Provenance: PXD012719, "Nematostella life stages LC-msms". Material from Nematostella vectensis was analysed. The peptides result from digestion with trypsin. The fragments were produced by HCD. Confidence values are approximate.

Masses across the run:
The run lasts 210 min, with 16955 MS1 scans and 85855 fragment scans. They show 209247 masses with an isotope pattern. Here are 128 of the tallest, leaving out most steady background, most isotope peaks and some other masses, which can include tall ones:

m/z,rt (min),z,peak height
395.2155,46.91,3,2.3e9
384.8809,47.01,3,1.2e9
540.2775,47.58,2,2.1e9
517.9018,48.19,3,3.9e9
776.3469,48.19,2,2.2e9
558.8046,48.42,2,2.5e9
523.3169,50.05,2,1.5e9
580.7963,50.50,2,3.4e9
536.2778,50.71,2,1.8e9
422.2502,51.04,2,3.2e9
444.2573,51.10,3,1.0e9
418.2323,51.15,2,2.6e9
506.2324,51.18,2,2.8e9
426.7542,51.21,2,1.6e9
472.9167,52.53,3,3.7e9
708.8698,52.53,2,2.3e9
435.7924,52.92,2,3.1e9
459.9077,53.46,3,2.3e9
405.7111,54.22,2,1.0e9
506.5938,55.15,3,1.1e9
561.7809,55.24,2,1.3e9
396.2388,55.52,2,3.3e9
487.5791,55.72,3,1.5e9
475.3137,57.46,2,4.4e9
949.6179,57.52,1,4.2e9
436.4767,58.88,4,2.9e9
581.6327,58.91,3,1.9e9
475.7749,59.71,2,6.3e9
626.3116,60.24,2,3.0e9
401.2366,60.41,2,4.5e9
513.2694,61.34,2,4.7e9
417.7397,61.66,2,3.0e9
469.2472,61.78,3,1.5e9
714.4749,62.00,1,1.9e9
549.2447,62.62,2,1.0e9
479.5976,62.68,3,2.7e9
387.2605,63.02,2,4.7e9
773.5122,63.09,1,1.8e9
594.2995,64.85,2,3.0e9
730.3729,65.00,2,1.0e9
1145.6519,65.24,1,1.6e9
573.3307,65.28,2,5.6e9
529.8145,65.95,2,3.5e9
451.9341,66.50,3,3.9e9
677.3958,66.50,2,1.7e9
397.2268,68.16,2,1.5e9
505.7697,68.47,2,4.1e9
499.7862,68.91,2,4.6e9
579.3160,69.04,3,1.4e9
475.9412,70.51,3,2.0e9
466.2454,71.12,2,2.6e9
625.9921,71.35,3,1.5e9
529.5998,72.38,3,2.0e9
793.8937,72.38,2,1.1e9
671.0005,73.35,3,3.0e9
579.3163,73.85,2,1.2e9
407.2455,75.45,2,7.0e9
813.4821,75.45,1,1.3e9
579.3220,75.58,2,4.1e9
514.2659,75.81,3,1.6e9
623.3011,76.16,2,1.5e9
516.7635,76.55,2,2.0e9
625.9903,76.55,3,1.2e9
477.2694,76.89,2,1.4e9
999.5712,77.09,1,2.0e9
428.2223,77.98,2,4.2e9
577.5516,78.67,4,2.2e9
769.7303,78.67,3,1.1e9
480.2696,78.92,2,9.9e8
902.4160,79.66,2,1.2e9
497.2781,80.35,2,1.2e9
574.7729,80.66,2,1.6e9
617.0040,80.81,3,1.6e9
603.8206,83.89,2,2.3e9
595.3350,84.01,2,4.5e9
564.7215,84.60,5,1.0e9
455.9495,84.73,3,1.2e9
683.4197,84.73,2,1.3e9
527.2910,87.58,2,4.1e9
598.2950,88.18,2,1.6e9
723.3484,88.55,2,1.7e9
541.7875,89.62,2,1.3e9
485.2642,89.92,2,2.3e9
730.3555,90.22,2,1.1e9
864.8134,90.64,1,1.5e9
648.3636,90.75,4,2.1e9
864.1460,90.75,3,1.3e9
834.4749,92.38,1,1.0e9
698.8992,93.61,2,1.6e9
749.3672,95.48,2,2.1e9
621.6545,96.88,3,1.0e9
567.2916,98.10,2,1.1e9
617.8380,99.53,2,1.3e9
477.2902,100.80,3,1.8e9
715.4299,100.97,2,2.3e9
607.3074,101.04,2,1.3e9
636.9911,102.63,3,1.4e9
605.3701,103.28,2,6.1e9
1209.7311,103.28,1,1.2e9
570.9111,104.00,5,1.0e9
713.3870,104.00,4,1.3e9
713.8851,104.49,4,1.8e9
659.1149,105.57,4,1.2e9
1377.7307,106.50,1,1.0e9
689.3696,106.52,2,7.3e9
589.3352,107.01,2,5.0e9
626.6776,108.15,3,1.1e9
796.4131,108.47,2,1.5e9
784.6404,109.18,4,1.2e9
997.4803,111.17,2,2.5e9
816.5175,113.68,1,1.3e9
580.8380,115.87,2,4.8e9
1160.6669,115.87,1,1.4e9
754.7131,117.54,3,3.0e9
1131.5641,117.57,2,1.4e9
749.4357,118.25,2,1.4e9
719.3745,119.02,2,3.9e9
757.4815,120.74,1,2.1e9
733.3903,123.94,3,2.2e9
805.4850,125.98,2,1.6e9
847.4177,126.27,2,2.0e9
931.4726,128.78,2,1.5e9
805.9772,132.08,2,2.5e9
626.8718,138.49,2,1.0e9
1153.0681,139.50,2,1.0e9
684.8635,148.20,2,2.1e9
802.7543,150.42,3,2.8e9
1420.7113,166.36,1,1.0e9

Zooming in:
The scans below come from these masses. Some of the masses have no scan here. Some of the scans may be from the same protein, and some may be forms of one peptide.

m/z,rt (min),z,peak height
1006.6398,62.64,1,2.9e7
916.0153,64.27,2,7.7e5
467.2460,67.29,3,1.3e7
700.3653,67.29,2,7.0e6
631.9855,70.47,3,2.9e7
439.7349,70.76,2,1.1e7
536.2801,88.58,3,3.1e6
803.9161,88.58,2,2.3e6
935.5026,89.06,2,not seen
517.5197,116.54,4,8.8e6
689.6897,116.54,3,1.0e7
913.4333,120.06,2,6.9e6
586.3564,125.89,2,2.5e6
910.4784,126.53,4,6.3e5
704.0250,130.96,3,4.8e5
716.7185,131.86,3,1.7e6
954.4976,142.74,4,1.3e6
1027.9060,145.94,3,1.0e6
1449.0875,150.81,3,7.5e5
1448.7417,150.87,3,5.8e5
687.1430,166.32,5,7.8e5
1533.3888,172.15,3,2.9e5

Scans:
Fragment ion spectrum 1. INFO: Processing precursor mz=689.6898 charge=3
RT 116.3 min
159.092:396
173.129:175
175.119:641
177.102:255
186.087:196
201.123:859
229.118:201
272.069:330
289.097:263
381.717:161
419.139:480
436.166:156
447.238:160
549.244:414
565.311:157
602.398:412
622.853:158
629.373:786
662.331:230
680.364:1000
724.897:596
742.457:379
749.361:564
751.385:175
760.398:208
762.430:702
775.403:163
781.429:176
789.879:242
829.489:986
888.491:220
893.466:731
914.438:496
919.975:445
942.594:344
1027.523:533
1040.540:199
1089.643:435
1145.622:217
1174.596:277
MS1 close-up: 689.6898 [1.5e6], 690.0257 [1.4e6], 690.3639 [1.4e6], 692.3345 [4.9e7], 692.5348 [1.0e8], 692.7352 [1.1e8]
Annotated peaks:
175.119  y1
201.123  a2
229.118  b2
381.717  y6(2+)
447.238  y7(2+)
602.398  y5
762.430  y6
893.466  y7
914.438  b8
919.975  y15(2+)
1027.523  b9
1040.540  y8
1174.596  b10
Peptide: DLATRPMELFMC[Carbamidomethyl]SVLKR
Probability correct: 0.90
Could also be: none

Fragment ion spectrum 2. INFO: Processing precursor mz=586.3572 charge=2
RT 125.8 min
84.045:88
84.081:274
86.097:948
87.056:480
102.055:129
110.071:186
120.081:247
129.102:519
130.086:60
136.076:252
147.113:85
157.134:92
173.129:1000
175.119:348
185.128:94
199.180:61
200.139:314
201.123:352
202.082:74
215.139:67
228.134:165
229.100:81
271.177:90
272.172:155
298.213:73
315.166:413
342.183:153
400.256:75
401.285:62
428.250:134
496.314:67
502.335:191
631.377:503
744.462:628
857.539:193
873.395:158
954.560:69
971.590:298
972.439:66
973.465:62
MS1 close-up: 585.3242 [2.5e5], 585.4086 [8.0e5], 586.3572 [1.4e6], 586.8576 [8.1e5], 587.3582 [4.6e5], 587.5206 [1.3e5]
Annotated peaks:
84.045  E-H2O immonium
86.097  L/I immonium
87.056  N immonium
102.055  E immonium
173.129  a2
175.119  y1
200.139  int. LN-CO
201.123  b2
215.139  int. TL
228.134  int. LN
271.177  y2-NH3
315.166  b3
400.256  a4
401.285  y3
428.250  b4
502.335  y4
631.377  y5
744.462  y6
857.539  y7
954.560  y8-NH3
971.590  y8
Peptide: SLNLIETLLR
Probability correct: 0.99
Could also be: none

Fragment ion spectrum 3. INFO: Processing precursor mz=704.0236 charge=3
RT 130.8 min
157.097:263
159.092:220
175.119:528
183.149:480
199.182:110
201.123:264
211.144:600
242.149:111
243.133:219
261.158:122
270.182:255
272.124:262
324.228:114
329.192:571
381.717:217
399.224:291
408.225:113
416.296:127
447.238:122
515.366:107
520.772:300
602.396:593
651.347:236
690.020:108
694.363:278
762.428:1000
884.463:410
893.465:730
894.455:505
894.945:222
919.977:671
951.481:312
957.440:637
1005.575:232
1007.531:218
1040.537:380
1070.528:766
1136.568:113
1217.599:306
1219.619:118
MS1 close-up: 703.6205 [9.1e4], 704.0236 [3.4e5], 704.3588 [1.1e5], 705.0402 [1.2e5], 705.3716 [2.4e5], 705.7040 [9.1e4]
Relative to scan 1, this peptide measures about 43.00 Da heavier. Shared peaks include scan 1's y1, y5, y6, y6(2+), y7, y7(2+), y8 and y15(2+). Shifted by that mass: that scan's b2 to 272.124, b8 to 957.440, b9 to 1070.528, b10 to 1217.599.
Annotated peaks:
175.119  y1
243.133  int. EL
261.158  int. LF
272.124  b2
329.192  int. ATR
381.717  y6(2+)
416.296  y3
447.238  y7(2+)
515.366  y4
520.772  y8(2+)
602.396  y5
651.347  y16(3+)
762.428  y6
884.463  y14(2+)
893.465  y7
919.977  y15(2+)
957.440  b8
1040.537  y8
1070.528  b9
1217.599  b10
Peptide: [Carbamyl]-DLATRPMELFMC[Carbamidomethyl]SVLKR
Probability correct: 0.75
Could also be: something unlisted (prob. 0.25)

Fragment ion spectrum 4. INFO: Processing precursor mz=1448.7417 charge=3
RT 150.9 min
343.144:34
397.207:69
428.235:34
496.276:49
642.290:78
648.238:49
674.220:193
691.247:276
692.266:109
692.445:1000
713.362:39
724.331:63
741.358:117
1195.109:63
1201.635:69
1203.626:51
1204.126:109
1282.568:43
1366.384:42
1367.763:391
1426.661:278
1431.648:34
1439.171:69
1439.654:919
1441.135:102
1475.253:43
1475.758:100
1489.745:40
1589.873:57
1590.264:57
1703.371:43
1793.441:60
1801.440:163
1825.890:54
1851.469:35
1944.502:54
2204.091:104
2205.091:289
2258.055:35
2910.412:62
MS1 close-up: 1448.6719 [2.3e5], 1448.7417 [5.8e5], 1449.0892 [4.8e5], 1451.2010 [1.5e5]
Annotated peaks:
343.144  b3
397.207  int. PIGE
496.276  int. PIGEV
642.290  b6
692.445  y6
713.362  a7
724.331  b7-NH3
741.358  b7
1366.384  y37(3+)
1475.253  y26(2+)
1475.758  y26(2+) iso1
1801.440  y32(2+)
1825.890  b33(2+)
Peptide: MNPIGEVPTLIIDGHTLTQSIGIMEYLDETRPDPPLLPR isolated at M+2
Probability correct: 0.35
Could also be: MNPIGEVPTLIIDGHTLTQ[Deamidated]SIGIMEYLDETRPDPPLLPR isolated at M+1 (prob. 0.25); something unlisted (prob. 0.40)

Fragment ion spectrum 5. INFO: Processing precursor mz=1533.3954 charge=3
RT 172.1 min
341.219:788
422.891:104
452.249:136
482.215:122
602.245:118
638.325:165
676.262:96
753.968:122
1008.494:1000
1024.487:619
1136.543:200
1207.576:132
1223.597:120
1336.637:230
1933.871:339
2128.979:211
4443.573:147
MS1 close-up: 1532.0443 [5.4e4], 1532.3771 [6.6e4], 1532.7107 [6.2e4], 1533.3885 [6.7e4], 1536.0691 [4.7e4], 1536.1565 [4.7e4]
Annotated peaks: none made
Peptide: none found

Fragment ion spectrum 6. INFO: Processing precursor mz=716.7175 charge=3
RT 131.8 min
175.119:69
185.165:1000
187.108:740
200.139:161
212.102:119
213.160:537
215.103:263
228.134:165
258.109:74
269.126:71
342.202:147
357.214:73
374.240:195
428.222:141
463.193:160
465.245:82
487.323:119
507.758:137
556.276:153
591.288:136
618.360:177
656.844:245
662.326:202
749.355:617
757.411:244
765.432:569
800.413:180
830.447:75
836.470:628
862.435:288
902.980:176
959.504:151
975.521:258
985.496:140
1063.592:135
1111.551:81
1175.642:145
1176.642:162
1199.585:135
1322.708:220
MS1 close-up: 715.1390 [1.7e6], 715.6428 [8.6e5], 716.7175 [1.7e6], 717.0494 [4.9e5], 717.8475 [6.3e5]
Annotated peaks:
185.165  int. LV-CO
187.108  a2
200.139  int. VQ-CO
213.160  int. LV
215.103  b2
228.134  int. VQ
258.109  int. QE
357.214  y3-NH3
374.240  y3
487.323  y4
507.758  b9(2+)
591.288  b11-H2O(2+)
618.360  y5
656.844  b12(2+)
757.411  b7
765.432  y6
836.470  y7
1063.592  y9
1199.585  b11
Peptide: DVSDKLVQEANLAFMLNIK
Probability correct: 0.99
Could also be: none

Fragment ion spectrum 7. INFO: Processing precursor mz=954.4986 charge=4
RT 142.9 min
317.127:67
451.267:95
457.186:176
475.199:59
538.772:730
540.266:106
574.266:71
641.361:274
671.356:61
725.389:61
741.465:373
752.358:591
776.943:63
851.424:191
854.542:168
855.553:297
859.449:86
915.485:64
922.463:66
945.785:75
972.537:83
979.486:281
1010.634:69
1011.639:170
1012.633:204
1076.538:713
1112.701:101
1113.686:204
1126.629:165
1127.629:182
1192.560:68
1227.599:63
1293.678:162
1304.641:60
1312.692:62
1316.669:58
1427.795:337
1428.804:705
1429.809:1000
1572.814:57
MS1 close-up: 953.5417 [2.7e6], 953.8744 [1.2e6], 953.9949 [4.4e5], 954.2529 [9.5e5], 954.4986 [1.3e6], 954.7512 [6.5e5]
Annotated peaks:
451.267  y3
538.772  y10(2+)
540.266  b5-H2O
671.356  b6
752.358  y6
851.424  y7
915.485  y17(2+)
922.463  y8
979.486  y9
1076.538  y10
1126.629  y21(2+)
1227.599  b11
1293.678  y24(2+)
1304.641  y12
1312.692  b24(2+)
Peptide: ELDSLLADEQLSSC[Carbamidomethyl]PVLILGNKIDIPGAVGEDYIR isolated at M+2
Probability correct: 0.90
Could also be: none

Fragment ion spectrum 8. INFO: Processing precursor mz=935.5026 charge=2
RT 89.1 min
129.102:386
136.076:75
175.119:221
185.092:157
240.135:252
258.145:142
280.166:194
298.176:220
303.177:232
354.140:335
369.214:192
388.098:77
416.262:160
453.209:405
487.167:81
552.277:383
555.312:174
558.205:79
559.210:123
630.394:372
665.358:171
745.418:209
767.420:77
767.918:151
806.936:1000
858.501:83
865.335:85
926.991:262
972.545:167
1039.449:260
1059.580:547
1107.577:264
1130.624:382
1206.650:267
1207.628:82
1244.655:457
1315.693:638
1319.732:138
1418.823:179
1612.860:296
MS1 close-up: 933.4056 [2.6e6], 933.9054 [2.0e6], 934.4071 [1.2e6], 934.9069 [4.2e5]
Annotated peaks:
175.119  y1
185.092  int. PS
240.135  b2-H2O
258.145  b2
280.166  int. PSI-H2O
298.176  int. PSI
303.177  y3
369.214  int. PSIA
416.262  y4
555.312  b5
630.394  y6
745.418  y7
806.936  y16(2+)
858.501  y8
926.991  precursor-NH3(2+)
972.545  y9
1059.580  y10
1107.577  b11-H2O
1130.624  y11
1244.655  y12
1315.693  y13
1612.860  y16
Peptide: KEPSIANASNIDTLLGAR
Probability correct: 0.99
Could also be: none

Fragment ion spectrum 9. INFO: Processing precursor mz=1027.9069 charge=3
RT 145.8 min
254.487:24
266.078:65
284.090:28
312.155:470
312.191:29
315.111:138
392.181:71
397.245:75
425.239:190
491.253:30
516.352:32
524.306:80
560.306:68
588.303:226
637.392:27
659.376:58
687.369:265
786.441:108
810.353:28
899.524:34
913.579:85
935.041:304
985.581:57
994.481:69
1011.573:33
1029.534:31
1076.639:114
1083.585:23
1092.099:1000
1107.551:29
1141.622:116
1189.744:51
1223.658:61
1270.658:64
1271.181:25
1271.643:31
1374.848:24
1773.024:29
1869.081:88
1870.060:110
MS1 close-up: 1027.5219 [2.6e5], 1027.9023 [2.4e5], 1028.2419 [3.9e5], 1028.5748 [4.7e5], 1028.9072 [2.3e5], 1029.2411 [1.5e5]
Annotated peaks:
312.155  int. PVD
315.111  int. PGC[Carbamidomethyl]
392.181  int. DIY
425.239  int. IPVD
491.253  int. VDIY
516.352  y4
524.306  b5
588.303  int. PVDIY
637.392  b6
687.369  int. PVDIYV
899.524  b8
913.579  y8
935.041  y17(2+)
1076.639  y9
1083.585  y20-NH3(2+)
1092.099  y20(2+)
1141.622  y21(2+)
1189.744  y10
1271.181  y23-NH3(2+)
1869.081  y17
Peptide: VIPVDIYVPGC[Carbamidomethyl]PPTAEALLYGVLQLQKK
Probability correct: 0.90
Could also be: none

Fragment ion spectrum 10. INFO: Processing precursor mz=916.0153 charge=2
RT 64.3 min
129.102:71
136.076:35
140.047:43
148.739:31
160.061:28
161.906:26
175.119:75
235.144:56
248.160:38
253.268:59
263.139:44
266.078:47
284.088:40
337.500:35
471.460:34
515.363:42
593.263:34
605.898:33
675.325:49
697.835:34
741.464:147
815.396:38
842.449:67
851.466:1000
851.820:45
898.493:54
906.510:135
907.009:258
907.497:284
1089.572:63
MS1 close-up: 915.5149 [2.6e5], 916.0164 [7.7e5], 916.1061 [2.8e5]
Annotated peaks: none made
Peptide: none found

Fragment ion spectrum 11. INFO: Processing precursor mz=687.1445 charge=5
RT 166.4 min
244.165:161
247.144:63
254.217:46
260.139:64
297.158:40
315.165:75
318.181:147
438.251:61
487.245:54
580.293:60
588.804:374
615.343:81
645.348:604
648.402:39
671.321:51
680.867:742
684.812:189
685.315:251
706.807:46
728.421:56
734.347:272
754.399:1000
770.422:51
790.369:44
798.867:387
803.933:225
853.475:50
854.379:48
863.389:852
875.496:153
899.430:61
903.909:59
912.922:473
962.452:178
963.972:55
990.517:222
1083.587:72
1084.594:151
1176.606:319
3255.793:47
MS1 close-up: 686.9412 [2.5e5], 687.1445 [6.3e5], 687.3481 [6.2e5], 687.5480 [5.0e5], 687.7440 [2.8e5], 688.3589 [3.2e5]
Annotated peaks: none made
Peptide: none found

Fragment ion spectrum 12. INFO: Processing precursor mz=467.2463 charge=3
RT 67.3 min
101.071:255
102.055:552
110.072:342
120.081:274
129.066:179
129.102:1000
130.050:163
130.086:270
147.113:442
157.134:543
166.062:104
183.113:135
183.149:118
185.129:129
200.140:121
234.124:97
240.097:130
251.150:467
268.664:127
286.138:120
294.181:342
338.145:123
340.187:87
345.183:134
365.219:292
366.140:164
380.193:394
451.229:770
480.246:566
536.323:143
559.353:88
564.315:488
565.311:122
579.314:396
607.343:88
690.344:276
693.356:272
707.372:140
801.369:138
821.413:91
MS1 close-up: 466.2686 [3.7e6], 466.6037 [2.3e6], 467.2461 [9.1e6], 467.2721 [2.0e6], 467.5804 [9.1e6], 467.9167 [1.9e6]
Annotated peaks:
101.071  Q immonium
102.055  E immonium
110.072  H immonium
120.081  F immonium
129.102  y1-H2O
130.086  y1-NH3
147.113  y1
157.134  int. AL-CO
183.113  y3(2+)
185.129  int. AL
251.150  b2
286.138  int. VDA
294.181  y2
338.145  int. HEA
345.183  y6-H2O(2+)
365.219  y3
380.193  b3
451.229  b4
480.246  y4
536.323  a5
564.315  b5
579.314  y5
690.344  y6-NH3
693.356  b6
707.372  y6
821.413  b7
Peptide: IHEALEQVDAFK
Probability correct: 0.99
Could also be: none

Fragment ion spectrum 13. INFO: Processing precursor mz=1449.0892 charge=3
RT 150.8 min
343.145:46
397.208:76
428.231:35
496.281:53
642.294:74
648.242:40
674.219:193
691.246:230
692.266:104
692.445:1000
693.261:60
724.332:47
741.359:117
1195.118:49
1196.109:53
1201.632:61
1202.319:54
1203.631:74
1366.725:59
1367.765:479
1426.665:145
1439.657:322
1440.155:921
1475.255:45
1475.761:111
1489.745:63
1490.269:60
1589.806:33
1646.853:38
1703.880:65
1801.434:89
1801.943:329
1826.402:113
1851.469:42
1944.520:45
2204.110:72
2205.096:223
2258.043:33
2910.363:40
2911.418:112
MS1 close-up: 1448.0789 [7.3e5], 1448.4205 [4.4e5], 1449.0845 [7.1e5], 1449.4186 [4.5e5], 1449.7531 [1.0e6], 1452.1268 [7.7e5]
Annotated peaks:
343.145  b3
397.208  int. PIGE
642.294  b6
692.445  y6
724.332  b7-NH3
741.359  b7
1201.632  b23(2+)
1366.725  y37(3+)
1475.761  y26(2+)
1589.806  y28(2+)
1801.943  b17
1826.402  b33(2+)
1851.469  y33(2+)
1944.520  y35(2+)
Peptide: MNPIGEVPTLIIDGHTLTQ[Deamidated]SIGIMEYLDETRPDPPLLPR isolated at M+2
Probability correct: 0.40
Could also be: MNPIGEVPTLIIDGHTLTQSIGIMEYLDETRPDPPLLPR isolated at M+3 (prob. 0.20); something unlisted (prob. 0.40)

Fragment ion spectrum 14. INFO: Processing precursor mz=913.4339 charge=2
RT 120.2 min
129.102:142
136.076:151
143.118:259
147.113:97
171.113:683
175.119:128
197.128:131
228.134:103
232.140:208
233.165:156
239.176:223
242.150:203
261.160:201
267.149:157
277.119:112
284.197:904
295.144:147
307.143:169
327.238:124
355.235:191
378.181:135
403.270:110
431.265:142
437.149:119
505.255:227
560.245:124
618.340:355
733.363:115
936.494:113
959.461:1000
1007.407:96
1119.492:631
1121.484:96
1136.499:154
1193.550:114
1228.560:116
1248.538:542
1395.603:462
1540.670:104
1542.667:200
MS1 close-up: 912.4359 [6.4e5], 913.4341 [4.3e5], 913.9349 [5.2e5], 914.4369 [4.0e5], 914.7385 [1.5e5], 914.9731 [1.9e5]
Annotated peaks:
143.118  a2
171.113  b2
175.119  y1
232.140  y2
233.165  int. LF-CO
261.160  int. LF
267.149  int. FF-CO
277.119  int. FE
284.197  b3
295.144  int. FF
403.270  a4
431.265  b4
437.149  int. FEC[Carbamidomethyl]
505.255  y4
560.245  y9(2+)
618.340  y5
733.363  y6
959.461  y8
1119.492  y9
1248.538  y10
1395.603  y11
1542.667  y12
Peptide: AVLFFEC[Carbamidomethyl]PEDIC[Carbamidomethyl]IGR
Probability correct: 0.99
Could also be: none

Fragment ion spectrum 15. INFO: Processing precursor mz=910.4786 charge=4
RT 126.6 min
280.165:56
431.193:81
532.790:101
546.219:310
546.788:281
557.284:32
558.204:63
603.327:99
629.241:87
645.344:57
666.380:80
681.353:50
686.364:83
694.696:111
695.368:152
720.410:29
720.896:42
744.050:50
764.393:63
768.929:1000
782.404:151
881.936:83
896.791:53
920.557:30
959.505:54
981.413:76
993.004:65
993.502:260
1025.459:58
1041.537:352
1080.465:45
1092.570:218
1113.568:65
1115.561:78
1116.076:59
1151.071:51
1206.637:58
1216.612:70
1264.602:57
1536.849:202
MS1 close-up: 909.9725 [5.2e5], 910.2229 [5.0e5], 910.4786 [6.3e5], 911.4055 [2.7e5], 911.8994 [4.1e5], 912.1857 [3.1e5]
Annotated peaks:
431.193  int. PGFE
546.219  int. PGFED
681.353  b8
694.696  y18(3+)
720.410  y12(2+)
764.393  b9-H2O
768.929  y13(2+)
782.404  b9
920.557  y7
993.004  y17(2+)
993.502  b11
1041.537  y18(2+)
1092.570  b12
1536.849  y13
Peptide: APGGPTSLTPNVLTTFPGFEDPPGLHDKVEYLLR isolated at M+3
Probability correct: 0.90
Could also be: none

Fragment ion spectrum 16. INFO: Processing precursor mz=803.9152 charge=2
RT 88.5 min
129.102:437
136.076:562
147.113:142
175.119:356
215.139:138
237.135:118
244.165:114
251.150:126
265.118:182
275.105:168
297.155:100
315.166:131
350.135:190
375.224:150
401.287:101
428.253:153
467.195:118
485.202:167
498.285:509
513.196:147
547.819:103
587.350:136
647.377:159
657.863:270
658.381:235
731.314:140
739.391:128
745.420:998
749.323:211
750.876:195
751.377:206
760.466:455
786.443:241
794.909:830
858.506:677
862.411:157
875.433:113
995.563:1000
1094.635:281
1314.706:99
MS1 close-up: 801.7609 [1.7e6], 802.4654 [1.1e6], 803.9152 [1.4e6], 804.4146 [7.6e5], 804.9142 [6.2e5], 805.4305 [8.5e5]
Annotated peaks:
136.076  Y immonium
175.119  y1
237.135  int. VH
251.150  int. HL
265.118  a2
275.105  b2-H2O
350.135  b3
401.287  y3
485.202  a4
498.285  y9(2+)
513.196  b4
547.819  y10(2+)
587.350  y5
657.863  y12(2+)
658.381  y6
731.314  b6-H2O
739.391  y13(2+)
745.420  y7
749.323  b6
794.909  precursor-H2O(2+)
858.506  y8
862.411  b7
995.563  y9
1094.635  y10
1314.706  y12
Peptide: EYGYVHLSAGELLR
Probability correct: 0.99
Could also be: none

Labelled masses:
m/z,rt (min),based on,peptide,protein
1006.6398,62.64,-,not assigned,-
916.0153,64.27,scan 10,not assigned,-
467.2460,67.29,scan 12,IHEALEQVDAFK,Uncharacterized protein (A7S7Y8)
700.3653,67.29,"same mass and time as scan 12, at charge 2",IHEALEQVDAFK,Uncharacterized protein (A7S7Y8)
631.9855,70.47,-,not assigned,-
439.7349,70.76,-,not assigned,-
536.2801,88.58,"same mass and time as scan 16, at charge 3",EYGYVHLSAGELLR,UMP-CMP kinase (A7SJH0)
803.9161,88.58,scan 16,EYGYVHLSAGELLR,UMP-CMP kinase (A7SJH0)
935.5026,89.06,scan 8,KEPSIANASNIDTLLGAR,CCR4-NOT transcription complex subunit 1 (A7RRG5)
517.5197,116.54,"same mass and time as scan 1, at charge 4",DLATRPMELFMC[Carbamidomethyl]SVLKR,small monomeric GTPase (A7RS05)
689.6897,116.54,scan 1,DLATRPMELFMC[Carbamidomethyl]SVLKR,small monomeric GTPase (A7RS05)
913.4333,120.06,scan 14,AVLFFEC[Carbamidomethyl]PEDIC[Carbamidomethyl]IGR,UMP-CMP kinase (A7SJH0)
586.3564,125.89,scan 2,SLNLIETLLR,CCR4-NOT transcription complex subunit 1 (A7RRG5)
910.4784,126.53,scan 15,APGGPTSLTPNVLTTFPGFEDPPGLHDKVEYLLR isolated at M+3,CCR4-NOT transcription complex subunit 1 (A7RRG5)
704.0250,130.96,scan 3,[Carbamyl]-DLATRPMELFMC[Carbamidomethyl]SVLKR (uncertain),"small monomeric GTPase (A7RS05), if the peptide is right"
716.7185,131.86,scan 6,DVSDKLVQEANLAFMLNIK,heme oxygenase (biliverdin-producing) (A7SFB7)
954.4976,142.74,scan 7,ELDSLLADEQLSSC[Carbamidomethyl]PVLILGNKIDIPGAVGEDYIR isolated at M+2,small monomeric GTPase (A7RS05)
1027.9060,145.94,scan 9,VIPVDIYVPGC[Carbamidomethyl]PPTAEALLYGVLQLQKK,NADH:ubiquinone oxidoreductase-like 20kDa subunit domain-containing protein (A7T0V9)
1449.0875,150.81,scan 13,MNPIGEVPTLIIDGHTLTQ[Deamidated]SIGIMEYLDETRPDPPLLPR isolated at M+2 (only a guess),"Uncharacterized protein (A7S7Y8), if the peptide is right"
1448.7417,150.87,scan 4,MNPIGEVPTLIIDGHTLTQSIGIMEYLDETRPDPPLLPR isolated at M+2 (only a guess),"Uncharacterized protein (A7S7Y8), if the peptide is right"
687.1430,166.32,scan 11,not assigned,-
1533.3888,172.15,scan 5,not assigned,-

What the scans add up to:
- Scans 1 and 7: 2 peptides of small monomeric GTPase (NEMVEDRAFT_v1g234402, A7RS05). These scans cover residues 109-143 and 162-178 of its 192 residues. Scan 3 may belong here too.
- Scans 2, 8 and 15: 3 peptides of CCR4-NOT transcription complex subunit 1 (NEMVEDRAFT_v1g90783, A7RRG5). These scans cover residues 448-457, 1048-1065 and 1810-1843 of its 2363 residues.
- Scans 14 and 16: 2 peptides of UMP-CMP kinase (NEMVEDRAFT_v1g233285, A7SJH0). These scans cover residues 30-43 and 114-128 of its 195 residues.